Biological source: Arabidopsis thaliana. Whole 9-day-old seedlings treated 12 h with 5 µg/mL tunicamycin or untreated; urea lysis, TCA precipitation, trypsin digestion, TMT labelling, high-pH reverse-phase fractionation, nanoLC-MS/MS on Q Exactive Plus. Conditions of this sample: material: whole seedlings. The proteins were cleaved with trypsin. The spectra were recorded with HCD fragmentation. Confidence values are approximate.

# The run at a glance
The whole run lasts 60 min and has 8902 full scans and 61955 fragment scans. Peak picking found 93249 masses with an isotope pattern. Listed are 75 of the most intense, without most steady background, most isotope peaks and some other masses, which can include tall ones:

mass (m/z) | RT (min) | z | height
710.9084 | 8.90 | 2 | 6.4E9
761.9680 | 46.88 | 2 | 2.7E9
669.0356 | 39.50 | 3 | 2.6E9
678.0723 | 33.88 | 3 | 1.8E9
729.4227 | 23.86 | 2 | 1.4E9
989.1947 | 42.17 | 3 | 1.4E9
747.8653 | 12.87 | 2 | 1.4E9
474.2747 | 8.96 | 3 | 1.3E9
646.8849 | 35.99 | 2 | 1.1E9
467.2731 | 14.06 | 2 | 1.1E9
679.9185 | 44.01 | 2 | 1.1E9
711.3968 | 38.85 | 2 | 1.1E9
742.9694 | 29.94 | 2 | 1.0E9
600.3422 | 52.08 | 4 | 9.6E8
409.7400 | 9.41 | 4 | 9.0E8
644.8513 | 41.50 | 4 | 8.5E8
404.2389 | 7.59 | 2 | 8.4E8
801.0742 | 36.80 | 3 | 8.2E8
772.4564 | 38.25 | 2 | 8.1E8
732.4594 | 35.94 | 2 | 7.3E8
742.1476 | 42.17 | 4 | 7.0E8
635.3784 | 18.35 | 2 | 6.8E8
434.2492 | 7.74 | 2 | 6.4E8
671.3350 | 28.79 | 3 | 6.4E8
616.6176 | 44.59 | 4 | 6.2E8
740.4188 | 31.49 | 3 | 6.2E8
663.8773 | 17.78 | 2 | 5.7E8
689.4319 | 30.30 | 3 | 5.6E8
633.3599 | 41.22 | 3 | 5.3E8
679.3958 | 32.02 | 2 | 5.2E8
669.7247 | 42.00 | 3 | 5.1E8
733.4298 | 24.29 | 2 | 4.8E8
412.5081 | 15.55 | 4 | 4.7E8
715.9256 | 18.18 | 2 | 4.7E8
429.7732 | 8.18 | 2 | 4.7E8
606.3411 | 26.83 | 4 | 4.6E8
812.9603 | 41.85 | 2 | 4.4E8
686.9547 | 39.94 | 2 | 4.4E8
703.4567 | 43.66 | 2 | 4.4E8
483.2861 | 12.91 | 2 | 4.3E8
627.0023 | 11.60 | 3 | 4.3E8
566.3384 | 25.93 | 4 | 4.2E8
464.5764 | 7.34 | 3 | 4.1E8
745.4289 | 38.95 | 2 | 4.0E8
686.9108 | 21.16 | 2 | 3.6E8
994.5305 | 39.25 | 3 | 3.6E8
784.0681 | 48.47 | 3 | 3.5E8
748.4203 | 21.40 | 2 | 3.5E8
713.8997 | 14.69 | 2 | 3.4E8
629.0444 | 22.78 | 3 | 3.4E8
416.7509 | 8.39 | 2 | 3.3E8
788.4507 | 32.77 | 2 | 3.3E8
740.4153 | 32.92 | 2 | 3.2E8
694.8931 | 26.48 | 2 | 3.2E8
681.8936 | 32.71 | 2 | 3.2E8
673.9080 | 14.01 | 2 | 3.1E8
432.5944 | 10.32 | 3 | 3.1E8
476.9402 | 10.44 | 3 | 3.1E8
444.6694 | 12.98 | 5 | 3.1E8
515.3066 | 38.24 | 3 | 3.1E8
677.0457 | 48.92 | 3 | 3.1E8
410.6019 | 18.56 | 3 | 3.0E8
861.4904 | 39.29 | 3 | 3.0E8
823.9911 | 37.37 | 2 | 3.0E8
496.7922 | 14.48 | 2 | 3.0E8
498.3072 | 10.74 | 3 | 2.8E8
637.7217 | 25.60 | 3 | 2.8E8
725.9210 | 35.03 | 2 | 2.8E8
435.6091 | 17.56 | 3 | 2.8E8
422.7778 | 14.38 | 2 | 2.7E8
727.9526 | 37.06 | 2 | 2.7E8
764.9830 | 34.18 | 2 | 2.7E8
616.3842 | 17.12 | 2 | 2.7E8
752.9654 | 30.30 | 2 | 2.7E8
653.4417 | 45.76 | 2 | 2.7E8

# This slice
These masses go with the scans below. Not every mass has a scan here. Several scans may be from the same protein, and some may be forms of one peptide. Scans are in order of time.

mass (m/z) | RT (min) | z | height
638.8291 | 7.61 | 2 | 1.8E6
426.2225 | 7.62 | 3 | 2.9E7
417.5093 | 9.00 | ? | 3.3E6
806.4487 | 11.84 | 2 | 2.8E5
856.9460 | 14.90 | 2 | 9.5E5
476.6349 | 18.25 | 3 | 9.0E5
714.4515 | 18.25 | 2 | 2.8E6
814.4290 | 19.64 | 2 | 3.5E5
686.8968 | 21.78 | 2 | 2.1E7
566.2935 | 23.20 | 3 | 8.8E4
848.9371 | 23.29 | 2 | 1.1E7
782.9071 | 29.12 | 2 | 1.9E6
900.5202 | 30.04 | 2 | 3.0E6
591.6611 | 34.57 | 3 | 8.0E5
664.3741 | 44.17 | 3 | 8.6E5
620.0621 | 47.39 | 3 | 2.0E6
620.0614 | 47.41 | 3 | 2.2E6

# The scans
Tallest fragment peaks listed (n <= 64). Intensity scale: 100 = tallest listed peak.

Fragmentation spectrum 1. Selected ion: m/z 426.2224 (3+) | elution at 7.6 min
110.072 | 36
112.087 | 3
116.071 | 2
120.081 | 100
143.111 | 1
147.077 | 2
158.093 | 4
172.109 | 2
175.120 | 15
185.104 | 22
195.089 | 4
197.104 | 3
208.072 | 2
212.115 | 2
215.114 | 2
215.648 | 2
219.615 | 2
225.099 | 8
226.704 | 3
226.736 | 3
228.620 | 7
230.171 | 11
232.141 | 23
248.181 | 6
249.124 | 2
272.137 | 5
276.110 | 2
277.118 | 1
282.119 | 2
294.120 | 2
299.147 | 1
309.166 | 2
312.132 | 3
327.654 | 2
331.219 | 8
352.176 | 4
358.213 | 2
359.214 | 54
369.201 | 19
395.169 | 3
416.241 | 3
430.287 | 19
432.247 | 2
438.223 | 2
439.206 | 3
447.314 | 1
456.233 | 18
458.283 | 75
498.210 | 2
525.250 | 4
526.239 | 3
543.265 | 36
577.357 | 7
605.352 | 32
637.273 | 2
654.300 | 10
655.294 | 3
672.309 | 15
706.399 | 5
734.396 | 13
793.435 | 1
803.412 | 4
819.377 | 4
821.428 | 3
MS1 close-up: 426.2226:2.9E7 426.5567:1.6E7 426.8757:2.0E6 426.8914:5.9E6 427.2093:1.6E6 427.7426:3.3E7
Proposed peptide: (tmt)-EVFESSHGR (0.90)
Source protein: D-3-phosphoglycerate dehydrogenase 1, chloroplastic (PGDH1, O49485)
What each peak is:
ion	m/z
immonium F	120.08
b2	458.28
b1	359.21
immonium H	110.07
y5	543.27
b3	605.35
y2	232.14
y3 2+	185.10
a2	430.29
y3	369.20
y4	456.23
y1	175.12
y6	672.31
b4	734.40
cleaved tag	230.17
y6-H2O	654.30
int(SH)	225.10
a1	331.22
a3	577.36
y4 2+	228.62
y5 2+	272.14
a4	706.40
y3-NH3	352.18
y1-NH3	158.09
int(HG)	195.09
y5-H2O	525.25
b5-H2O	803.41
y7	819.38
int(SH-CO)	197.10
y5-NH3	526.24
int(SSH)	312.13
immonium R-NH3	112.09
b5	821.43
y6-H2O isotope	655.29
y4-NH3	439.21
y6-H2O 2+	327.65
y4-H2O	438.22
y2-NH3	215.11
int(SSH-H2O)	294.12
y4-H2O 2+	219.62
int(SHG)	282.12
int(FE-CO)	249.12
int(FE)	277.12
a5	793.44

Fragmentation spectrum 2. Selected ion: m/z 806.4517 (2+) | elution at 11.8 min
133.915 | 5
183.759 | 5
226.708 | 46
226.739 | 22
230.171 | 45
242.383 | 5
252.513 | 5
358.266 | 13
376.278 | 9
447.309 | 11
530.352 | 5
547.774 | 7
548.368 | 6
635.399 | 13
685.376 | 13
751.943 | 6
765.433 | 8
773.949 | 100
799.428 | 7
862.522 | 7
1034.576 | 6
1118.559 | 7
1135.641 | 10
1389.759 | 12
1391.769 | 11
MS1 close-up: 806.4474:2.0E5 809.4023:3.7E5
Proposed peptide: (tmt)-M(ox)VTGDNISTAK(tmt) as its M+1 isotope (0.99)
Source protein: Putative calcium-transporting ATPase 11, plasma membrane-type (ACA11, Q9M2L4) (or a close relative)
What each peak is:
ion	m/z
prec-CH4SO 2+	773.95
cleaved tag	230.17
b5-CH4SO	685.38
y1-H2O	358.27
y4	635.40
y2	447.31
y9	1135.64
y1	376.28
b6-CH4SO	799.43
y6	862.52
y8	1034.58
y3	548.37
y3-H2O	530.35

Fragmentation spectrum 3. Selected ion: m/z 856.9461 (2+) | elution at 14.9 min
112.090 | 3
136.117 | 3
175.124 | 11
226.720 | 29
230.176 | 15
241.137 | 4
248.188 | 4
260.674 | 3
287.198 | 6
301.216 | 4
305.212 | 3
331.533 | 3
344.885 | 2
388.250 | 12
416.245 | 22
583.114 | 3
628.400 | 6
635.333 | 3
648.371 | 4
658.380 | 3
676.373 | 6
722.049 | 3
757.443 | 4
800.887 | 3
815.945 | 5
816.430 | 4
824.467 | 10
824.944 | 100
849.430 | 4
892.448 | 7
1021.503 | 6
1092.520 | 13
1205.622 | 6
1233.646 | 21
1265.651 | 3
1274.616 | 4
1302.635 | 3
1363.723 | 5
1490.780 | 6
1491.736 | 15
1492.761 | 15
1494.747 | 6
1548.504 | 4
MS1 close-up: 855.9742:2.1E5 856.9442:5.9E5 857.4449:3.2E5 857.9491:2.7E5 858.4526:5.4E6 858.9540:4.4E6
Proposed peptide: (tmt)-GEPYSEEAISVM(ox)R (0.90)
Source protein: Ribonuclease TUDOR 1 (TSN1, Q8VZG7)
What each peak is:
ion	m/z
prec-CH4SO 2+	824.94
b2	416.25
y11-CH4SO	1233.65
cleaved tag	230.18
b8	1092.52
a2	388.25
y1	175.12
b6	892.45
b1	287.20
y6-CH4SO	628.40
b7	1021.50
b9	1205.62
b4	676.37
a4	648.37
y7-CH4SO	757.44
immonium R-NH3	112.09

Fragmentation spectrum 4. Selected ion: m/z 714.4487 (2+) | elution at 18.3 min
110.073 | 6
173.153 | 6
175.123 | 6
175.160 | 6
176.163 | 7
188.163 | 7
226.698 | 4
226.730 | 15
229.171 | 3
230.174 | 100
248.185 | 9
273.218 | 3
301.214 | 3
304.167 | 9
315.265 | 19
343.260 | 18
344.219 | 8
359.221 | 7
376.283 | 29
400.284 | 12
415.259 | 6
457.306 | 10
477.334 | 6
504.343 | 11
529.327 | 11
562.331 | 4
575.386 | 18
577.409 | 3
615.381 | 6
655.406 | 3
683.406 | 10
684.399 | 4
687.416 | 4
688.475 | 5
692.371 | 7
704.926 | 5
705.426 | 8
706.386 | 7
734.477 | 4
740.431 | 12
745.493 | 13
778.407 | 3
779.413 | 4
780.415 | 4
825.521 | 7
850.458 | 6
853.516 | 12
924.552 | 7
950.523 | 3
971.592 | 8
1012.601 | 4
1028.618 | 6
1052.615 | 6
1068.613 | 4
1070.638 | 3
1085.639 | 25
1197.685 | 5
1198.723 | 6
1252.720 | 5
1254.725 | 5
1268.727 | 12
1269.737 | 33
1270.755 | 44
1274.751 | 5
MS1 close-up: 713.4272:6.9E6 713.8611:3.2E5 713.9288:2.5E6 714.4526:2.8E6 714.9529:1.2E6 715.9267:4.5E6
Proposed peptide: (tmt)-IGGPEGIAQK(tmt) (0.99)
Source protein: Putative calcium-transporting ATPase 11, plasma membrane-type (ACA11, Q9M2L4)
What each peak is:
ion	m/z
cleaved tag	230.17
y1	376.28
y9	1085.64
a1	315.27
b1	343.26
y3	575.39
y5	745.49
b7	853.52
b2	400.28
b6	740.43
y2	504.34
b3	457.31
b5	683.41
y7	971.59
b8	924.55
a7	825.52
y8	1028.62
b9	1052.62
y4	688.48
y9-NH3	1068.61
b5 isotope	684.40
a5	655.41

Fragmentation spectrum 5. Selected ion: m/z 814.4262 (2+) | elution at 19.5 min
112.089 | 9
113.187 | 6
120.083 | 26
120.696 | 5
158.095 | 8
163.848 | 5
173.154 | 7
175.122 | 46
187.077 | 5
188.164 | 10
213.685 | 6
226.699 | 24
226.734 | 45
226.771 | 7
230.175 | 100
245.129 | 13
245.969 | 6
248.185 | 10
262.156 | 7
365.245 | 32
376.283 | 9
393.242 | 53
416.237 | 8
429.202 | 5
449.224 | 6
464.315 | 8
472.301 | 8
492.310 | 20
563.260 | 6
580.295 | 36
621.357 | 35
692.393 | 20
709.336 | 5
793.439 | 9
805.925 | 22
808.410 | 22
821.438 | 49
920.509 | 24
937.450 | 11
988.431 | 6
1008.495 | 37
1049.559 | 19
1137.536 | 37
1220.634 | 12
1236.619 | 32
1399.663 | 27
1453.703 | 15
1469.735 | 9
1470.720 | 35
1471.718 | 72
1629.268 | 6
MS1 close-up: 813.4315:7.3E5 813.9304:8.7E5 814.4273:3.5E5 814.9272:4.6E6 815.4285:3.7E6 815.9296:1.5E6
Proposed peptide: (tmt)-YVEADELASM(ox)VR (0.98)
Source protein: Putative calcium-transporting ATPase 11, plasma membrane-type (ACA11, Q9M2L4)
What each peak is:
ion	m/z
cleaved tag	230.18
b1	393.24
y7	821.44
y1	175.12
b3	621.36
a1	365.25
prec-NH3 2+	805.93
b4	692.39
b2	492.31
b7	1049.56
immonium R-NH3	112.09
y1-NH3	158.10
a2	464.32
int(ADEL)	429.20

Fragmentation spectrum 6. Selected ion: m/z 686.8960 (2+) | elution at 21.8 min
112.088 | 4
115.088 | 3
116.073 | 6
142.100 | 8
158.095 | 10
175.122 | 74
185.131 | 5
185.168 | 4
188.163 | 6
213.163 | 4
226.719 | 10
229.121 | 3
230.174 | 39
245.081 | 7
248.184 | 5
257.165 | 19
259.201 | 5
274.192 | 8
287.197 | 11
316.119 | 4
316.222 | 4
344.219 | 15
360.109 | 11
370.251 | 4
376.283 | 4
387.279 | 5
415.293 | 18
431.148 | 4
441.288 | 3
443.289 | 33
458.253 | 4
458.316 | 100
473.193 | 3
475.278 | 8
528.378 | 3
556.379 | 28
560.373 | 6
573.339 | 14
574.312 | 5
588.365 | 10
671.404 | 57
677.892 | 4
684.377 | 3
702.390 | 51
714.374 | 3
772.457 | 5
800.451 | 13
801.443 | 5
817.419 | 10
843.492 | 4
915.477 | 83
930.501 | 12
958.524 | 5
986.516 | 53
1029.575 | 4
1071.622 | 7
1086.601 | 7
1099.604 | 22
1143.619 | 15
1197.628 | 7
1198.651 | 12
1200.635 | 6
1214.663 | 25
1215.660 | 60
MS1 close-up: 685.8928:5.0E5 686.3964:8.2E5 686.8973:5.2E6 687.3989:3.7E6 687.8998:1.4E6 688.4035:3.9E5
Proposed peptide: (tmt)-GGVIDEDALVR (0.99)
Source protein: D-3-phosphoglycerate dehydrogenase 1, chloroplastic (PGDH1, O49485) (or a close relative)
What each peak is:
ion	m/z
y4	458.32
b7	915.48
y1	175.12
b5	671.40
b8	986.52
y6	702.39
cleaved tag	230.17
b3	443.29
b4	556.38
b9	1099.60
y2-NH3	257.17
a3	415.29
b2	344.22
y5	573.34
b6	800.45
y8	930.50
int(DED)	360.11
b1	287.20
y1-NH3	158.10
y7	817.42
y2	274.19
int(DE)	245.08
y10	1086.60
a8	958.52
a6	772.46
b6 isotope	801.44
int(AL)	185.13
y3	387.28
a1	259.20
prec-H2O 2+	677.89
y3-NH3	370.25
int(VI-CO)	185.17
immonium R-NH3	112.09
int(DEDA)	431.15
int(VI)	213.16
y9	1029.58
a2	316.22
int(EDA)	316.12
int(ID)	229.12
a4	528.38
y6-H2O	684.38
y4-NH3	441.29
int(IDED)	473.19

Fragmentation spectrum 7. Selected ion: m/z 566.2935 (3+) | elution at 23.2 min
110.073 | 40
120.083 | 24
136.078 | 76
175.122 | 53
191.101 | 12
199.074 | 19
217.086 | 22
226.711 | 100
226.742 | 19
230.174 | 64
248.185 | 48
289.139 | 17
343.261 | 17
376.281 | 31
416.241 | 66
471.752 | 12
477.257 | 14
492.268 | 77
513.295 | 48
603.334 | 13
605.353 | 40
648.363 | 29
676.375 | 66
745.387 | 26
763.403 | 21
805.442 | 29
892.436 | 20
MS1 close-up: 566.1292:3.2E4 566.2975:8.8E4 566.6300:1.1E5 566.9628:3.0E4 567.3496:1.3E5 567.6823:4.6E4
Against scan 3, the neutral mass is about 16.02 Da lighter. The peaks in common include scan 3's b2, b6 and y1.
Proposed peptide: (tmt)-GEPYSEEAISVMR (0.99)
Source protein: Ribonuclease TUDOR 1 (TSN1, Q8VZG7)
What each peak is:
ion	m/z
y4	492.27
immonium Y	136.08
b2	416.24
cleaved tag	230.17
y1	175.12
b3	513.30
y5	605.35
y7	805.44
b5-H2O	745.39
int(SE)	217.09
b5	763.40
b6	892.44
int(SE-H2O)	199.07
y2-NH3	289.14

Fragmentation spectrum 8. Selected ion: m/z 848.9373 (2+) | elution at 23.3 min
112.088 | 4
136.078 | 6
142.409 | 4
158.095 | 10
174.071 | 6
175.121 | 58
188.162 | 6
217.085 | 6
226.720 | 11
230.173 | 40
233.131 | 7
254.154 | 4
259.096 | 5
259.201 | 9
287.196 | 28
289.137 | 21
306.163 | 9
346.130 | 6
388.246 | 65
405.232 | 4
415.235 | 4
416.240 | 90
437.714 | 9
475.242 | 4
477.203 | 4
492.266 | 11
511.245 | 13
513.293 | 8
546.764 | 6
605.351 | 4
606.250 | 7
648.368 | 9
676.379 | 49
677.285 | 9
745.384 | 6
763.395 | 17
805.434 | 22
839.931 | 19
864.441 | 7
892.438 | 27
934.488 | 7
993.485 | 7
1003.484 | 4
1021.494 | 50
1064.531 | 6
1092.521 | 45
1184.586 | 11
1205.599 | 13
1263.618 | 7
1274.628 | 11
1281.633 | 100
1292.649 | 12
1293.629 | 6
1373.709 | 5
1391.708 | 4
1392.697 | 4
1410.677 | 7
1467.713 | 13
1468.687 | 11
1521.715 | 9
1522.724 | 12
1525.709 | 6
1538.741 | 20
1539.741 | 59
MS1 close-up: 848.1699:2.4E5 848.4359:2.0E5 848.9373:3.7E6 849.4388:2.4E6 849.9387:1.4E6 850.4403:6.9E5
The same neutral mass as scan 7, in a different charge state and at about the same time. Recurring here: scan 7's b2, b3, b5, b6, y1, y4, y5 and y7.
Proposed peptide: (tmt)-GEPYSEEAISVMR (0.99)
Source protein: Ribonuclease TUDOR 1 (TSN1, Q8VZG7)
What each peak is:
ion	m/z
y11	1281.63
b2	416.24
a2	388.25
y1	175.12
b7	1021.49
b8	1092.52
cleaved tag	230.17
b1	287.20
b6	892.44
y7	805.43
y2-NH3	289.14
prec-H2O 2+	839.93
b5	763.40
b9	1205.60
b10	1292.65
y10	1184.59
y4	492.27
b10-H2O	1274.63
y1-NH3	158.10
y2	306.16
int(PYSEEA)	677.29
a1	259.20
b3	513.29
a6	864.44
a7	993.49
y8	934.49
int(PYSEE)	606.25
y12	1410.68
y11-H2O	1263.62
a8	1064.53
b5-H2O	745.38
int(SE)	217.09
int(SEE)	346.13
immonium Y	136.08
b11-H2O	1373.71
int(EE)	259.10
b11 isotope	1392.70
y3	405.23
immonium R-NH3	112.09
y4-NH3	475.24
int(EPYS)	477.20
b11	1391.71
y5	605.35

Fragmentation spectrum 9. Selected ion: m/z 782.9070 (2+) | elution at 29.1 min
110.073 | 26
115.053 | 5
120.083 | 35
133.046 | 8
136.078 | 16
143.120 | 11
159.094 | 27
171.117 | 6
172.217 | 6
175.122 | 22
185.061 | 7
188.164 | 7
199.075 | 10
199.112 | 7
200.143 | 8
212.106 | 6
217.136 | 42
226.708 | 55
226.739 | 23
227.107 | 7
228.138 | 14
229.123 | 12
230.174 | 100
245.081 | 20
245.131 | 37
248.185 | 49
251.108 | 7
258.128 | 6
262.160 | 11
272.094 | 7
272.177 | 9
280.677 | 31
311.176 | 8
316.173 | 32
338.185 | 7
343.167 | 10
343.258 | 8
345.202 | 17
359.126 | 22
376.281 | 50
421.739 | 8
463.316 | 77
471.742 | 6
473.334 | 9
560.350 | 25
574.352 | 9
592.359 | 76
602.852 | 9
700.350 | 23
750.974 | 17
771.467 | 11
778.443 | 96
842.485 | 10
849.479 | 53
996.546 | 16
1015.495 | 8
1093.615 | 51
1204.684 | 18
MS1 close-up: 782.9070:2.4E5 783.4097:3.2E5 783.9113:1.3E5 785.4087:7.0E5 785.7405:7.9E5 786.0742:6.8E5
Proposed peptide: GGIDEPFAWESK(tmt) (0.99)
Source protein: Ribonuclease TUDOR 1 (TSN1, Q8VZG7)
What each peak is:
ion	m/z
cleaved tag	230.17
y4	778.44
y2	463.32
y3	592.36
y5	849.48
y7	1093.62
y1	376.28
int(PF-CO)	217.14
int(PF)	245.13
immonium F	120.08
int(PFA)	316.17
immonium W	159.09
int(DE)	245.08
y6	996.55
b3	228.14
int(ID)	229.12
int(GI-CO)	143.12
b4	343.17
y3-H2O	574.35
a3	200.14
int(EP-CO)	199.11
int(EP)	227.11
int(GI)	171.12
int(AW)	258.13
b2	115.05

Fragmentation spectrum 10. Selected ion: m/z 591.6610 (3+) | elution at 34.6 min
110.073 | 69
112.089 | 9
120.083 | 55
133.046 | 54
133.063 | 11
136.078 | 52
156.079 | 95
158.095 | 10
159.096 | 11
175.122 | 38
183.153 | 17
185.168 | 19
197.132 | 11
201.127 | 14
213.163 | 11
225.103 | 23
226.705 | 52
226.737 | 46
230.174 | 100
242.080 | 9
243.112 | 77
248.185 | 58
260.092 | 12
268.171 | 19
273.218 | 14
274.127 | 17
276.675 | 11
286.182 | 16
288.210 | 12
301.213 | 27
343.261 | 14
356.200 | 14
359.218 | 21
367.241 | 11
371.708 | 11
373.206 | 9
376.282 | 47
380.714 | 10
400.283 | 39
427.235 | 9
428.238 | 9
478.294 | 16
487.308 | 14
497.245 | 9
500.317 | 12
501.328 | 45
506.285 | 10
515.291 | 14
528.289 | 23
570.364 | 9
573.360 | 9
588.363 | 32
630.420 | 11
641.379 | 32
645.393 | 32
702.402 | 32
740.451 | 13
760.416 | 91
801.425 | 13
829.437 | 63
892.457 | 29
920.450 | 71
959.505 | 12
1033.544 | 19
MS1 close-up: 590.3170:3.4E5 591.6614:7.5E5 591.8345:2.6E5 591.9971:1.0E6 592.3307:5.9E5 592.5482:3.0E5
Proposed peptide: (tmt)-AVTSGDC(cam)LVITALSH (0.99)
Source protein: Ribonuclease TUDOR 1 (TSN1, Q8VZG7)
What each peak is:
ion	m/z
cleaved tag	230.17
y1	156.08
b6	760.42
y2	243.11
b7	920.45
immonium H	110.07
immonium C(cam)	133.05
b3	501.33
b2	400.28
b4	588.36
y6	641.38
b5	645.39
a7	892.46
b1	301.21
y2-H2O	225.10
y5	528.29
int(LV-CO)	185.17
b8	1033.54
int(ITA-H2O)	268.17
int(C(cam)L)	274.13
int(ITA)	286.18
a1	273.22
int(VT)	201.13
y3	356.20
y7	740.45
int(SGD)	260.09
int(LV)	213.16
int(SGD-H2O)	242.08
b4-H2O	570.36
y4	427.24

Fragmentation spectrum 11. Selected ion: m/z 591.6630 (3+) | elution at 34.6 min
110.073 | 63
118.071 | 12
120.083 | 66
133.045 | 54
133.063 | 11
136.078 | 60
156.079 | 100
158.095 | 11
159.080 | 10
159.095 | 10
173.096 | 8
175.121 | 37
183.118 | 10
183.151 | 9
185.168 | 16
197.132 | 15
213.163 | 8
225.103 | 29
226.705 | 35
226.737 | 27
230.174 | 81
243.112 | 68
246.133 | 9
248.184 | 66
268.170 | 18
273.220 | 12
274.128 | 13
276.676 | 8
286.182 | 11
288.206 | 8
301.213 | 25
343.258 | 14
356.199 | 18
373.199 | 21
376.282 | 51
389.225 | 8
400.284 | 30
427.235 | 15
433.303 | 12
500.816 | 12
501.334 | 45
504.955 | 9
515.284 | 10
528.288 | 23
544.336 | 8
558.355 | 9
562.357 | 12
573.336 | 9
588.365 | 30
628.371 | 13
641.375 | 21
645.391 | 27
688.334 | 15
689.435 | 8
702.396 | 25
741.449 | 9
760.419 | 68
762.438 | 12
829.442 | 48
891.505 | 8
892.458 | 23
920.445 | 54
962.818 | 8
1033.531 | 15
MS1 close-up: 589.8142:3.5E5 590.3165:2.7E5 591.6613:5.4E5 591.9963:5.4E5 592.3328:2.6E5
Same precursor as scan 10 and at about the same time. The peaks in common include scan 10's b7, b8, y1, y2, y3, y4, y5 and y6.
Proposed peptide: (tmt)-AVTSGDC(cam)LVITALSH (0.99)
Source protein: Ribonuclease TUDOR 1 (TSN1, Q8VZG7)
What each peak is:
ion	m/z
y1	156.08
cleaved tag	230.17
b6	760.42
y2	243.11
immonium H	110.07
b7	920.45
immonium C(cam)	133.05
b3	501.33
b4	588.37
b2	400.28
y2-H2O	225.10
b5	645.39
b1	301.21
a7	892.46
y5	528.29
y6	641.38
int(C(cam)LV)	373.20
int(ITA-H2O)	268.17
y3	356.20
int(LV-CO)	185.17
b8	1033.53
y4	427.24
int(C(cam)L)	274.13
a1	273.22
int(ITA)	286.18
int(C(cam)L-CO)	246.13
int(TA)	173.10
int(LV)	213.16

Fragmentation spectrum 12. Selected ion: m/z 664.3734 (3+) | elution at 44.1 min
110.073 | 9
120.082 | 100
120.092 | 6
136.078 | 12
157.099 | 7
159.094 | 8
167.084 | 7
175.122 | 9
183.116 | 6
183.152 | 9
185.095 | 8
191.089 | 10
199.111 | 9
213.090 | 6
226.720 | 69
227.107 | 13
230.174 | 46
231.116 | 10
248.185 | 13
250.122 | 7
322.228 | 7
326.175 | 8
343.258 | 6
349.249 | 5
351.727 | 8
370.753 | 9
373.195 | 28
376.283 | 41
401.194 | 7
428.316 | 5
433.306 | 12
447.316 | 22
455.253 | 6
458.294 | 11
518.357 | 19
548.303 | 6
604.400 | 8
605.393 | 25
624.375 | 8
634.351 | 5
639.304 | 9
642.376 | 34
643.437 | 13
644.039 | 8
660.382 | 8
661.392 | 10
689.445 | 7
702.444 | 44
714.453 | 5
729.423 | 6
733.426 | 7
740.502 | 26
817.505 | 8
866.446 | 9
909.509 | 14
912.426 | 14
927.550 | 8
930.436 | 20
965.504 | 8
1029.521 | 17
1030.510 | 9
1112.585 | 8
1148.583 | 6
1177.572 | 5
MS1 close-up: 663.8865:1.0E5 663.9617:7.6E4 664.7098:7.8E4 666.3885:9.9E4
Proposed peptide: (tmt)-FM(ox)DFGSVFLPSAAK(tmt) (0.99)
Source protein: Ribonuclease TUDOR 1 (TSN1, Q8VZG7)
What each peak is:
ion	m/z
immonium F	120.08
cleaved tag	230.17
y5	702.44
y1	376.28
y4	605.39
y2	447.32
b6	930.44
y3	518.36
b7	1029.52
b6-H2O	912.43
b3	639.30
b6-CH4SO	866.45
b7 isotope	1030.51
b7-CH4SO	965.50
y5 2+	351.73
b8-CH4SO	1112.59
a1	349.25

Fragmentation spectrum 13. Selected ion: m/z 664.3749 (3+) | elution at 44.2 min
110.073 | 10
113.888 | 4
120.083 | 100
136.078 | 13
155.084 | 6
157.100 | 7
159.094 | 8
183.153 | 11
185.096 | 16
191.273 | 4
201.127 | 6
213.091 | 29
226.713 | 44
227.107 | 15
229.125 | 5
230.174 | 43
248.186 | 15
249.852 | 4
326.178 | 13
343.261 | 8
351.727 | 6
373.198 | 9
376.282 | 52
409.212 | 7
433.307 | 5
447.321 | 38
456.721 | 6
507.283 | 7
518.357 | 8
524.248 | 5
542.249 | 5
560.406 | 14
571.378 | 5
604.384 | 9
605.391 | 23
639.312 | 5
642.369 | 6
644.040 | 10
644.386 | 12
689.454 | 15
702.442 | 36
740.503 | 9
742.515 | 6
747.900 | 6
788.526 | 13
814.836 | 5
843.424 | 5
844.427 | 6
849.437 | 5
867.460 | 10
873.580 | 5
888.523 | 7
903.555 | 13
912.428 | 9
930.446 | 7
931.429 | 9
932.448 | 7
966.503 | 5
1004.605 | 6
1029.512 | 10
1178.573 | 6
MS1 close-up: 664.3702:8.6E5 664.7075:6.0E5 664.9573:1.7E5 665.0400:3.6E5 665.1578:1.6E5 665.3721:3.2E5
The same precursor as scan 12 and at about the same time. Recurring here: scan 12's b6, b7, y1, y2, y3, y4, y5 and y5 2+.
Proposed peptide: (tmt)-FM(ox)DFGSVFLPSAAK(tmt) (0.99)
Source protein: Ribonuclease TUDOR 1 (TSN1, Q8VZG7)
What each peak is:
ion	m/z
immonium F	120.08
y1	376.28
cleaved tag	230.17
y2	447.32
y5	702.44
y4	605.39
b7	1029.51
b6-H2O	912.43
y3	518.36
b6	930.45
y5 2+	351.73
b3	639.31

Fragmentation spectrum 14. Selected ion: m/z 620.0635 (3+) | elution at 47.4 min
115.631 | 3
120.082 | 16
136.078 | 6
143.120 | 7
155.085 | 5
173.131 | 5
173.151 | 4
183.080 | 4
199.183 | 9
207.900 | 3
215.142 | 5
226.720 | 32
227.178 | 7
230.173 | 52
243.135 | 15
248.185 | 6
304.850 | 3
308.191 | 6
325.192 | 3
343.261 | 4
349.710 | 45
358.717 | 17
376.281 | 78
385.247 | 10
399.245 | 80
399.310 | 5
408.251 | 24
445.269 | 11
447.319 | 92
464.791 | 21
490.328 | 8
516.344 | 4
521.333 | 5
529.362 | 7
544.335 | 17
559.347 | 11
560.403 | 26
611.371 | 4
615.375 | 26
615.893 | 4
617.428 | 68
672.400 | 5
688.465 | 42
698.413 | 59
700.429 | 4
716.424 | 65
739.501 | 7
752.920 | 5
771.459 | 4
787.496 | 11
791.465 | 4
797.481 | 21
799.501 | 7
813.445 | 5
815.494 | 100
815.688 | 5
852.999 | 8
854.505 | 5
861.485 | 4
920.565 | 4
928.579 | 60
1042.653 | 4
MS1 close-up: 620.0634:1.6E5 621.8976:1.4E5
Proposed peptide: (tmt)-TNVATVLLEAGLAK(tmt) (0.99)
Source protein: Ribonuclease TUDOR 1 (TSN1, Q8VZG7)
What each peak is:
ion	m/z
b6	815.49
y2	447.32
y1	376.28
y4	617.43
b5	716.42
b7	928.58
b5-H2O	698.41
cleaved tag	230.17
y5	688.47
b4	615.38
y3	560.40
b6-H2O	797.48
b3	544.34
int(LE)	243.14
a6	787.50
b2	445.27
int(ATVL)	385.25
int(LL-CO)	199.18
int(LL)	227.18
y6-H2O	799.50
int(LE-CO)	215.14
a3	516.34

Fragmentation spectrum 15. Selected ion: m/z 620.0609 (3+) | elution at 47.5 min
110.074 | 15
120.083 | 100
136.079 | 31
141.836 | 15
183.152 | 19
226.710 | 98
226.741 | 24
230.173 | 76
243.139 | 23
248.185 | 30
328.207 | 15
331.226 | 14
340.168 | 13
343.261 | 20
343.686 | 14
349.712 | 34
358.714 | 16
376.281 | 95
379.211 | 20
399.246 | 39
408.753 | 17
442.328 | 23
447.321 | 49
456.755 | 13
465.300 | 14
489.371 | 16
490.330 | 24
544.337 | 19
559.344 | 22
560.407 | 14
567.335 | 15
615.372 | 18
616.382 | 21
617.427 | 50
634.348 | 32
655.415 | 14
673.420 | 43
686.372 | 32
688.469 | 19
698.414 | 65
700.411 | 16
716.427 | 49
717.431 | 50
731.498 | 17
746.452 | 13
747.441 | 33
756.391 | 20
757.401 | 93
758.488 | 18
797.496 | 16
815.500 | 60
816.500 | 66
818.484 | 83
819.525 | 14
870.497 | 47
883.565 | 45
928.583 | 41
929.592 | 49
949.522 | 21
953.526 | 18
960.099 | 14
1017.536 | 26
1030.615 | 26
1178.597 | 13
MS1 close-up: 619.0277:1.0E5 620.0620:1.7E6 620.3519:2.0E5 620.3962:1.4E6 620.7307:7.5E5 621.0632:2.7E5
Same precursor as scan 14 and at about the same time. Recurring here: scan 14's b5, b6, b7, y1, y2, y3, y4 and y5.
Proposed peptide: (tmt)-TNVATVLLEAGLAK(tmt) (0.99)
Source protein: Ribonuclease TUDOR 1 (TSN1, Q8VZG7)
What each peak is:
ion	m/z
y1	376.28
cleaved tag	230.17
b5-H2O	698.41
b6	815.50
y4	617.43
y2	447.32
prec 2+	929.59
b5	716.43
b7	928.58
y5	688.47
b3	544.34
b4	615.37
b6-H2O	797.50
b1	331.23
y3	560.41

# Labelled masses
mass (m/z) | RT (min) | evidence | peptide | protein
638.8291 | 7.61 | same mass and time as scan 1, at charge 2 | (tmt)-EVFESSHGR | PGDH1
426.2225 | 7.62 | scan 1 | (tmt)-EVFESSHGR | PGDH1
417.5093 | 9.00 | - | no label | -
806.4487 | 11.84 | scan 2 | (tmt)-M(ox)VTGDNISTAK(tmt) as its M+1 isotope | ACA11 (or a close relative)
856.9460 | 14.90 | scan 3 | (tmt)-GEPYSEEAISVM(ox)R | TSN1
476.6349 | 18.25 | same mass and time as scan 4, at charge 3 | (tmt)-IGGPEGIAQK(tmt) | ACA11
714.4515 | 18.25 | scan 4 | (tmt)-IGGPEGIAQK(tmt) | ACA11
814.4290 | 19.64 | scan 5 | (tmt)-YVEADELASM(ox)VR | ACA11
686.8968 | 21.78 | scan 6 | (tmt)-GGVIDEDALVR | PGDH1 (or a close relative)
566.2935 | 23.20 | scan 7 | (tmt)-GEPYSEEAISVMR | TSN1
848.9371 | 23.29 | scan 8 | (tmt)-GEPYSEEAISVMR | TSN1
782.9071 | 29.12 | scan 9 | GGIDEPFAWESK(tmt) | TSN1
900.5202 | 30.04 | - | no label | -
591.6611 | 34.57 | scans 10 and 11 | (tmt)-AVTSGDC(cam)LVITALSH | TSN1
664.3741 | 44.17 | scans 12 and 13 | (tmt)-FM(ox)DFGSVFLPSAAK(tmt) | TSN1
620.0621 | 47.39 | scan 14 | (tmt)-TNVATVLLEAGLAK(tmt) | TSN1
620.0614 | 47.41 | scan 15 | (tmt)-TNVATVLLEAGLAK(tmt) | TSN1

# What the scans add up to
- Scans 1 and 6: 2 peptides of D-3-phosphoglycerate dehydrogenase 1, chloroplastic (PGDH1, O49485). These scans cover residues 116-124 and 292-302 of its 603 residues. 1 of the peptides could also come from a close relative.
- Scans 2, 4 and 5: 3 peptides of Putative calcium-transporting ATPase 11, plasma membrane-type (ACA11, Q9M2L4). These scans cover residues 94-105, 115-124 and 670-680 of its 1025 residues. 1 of the peptides could also come from a close relative.
- Scans 3, 7, 8, 9, 10, 11, 12, 13, 14 and 15: 5 peptides of Ribonuclease TUDOR 1 (TSN1, Q8VZG7). These scans cover residues 16-30, 55-66, 475-488, 626-638 and 668-681 of its 991 residues.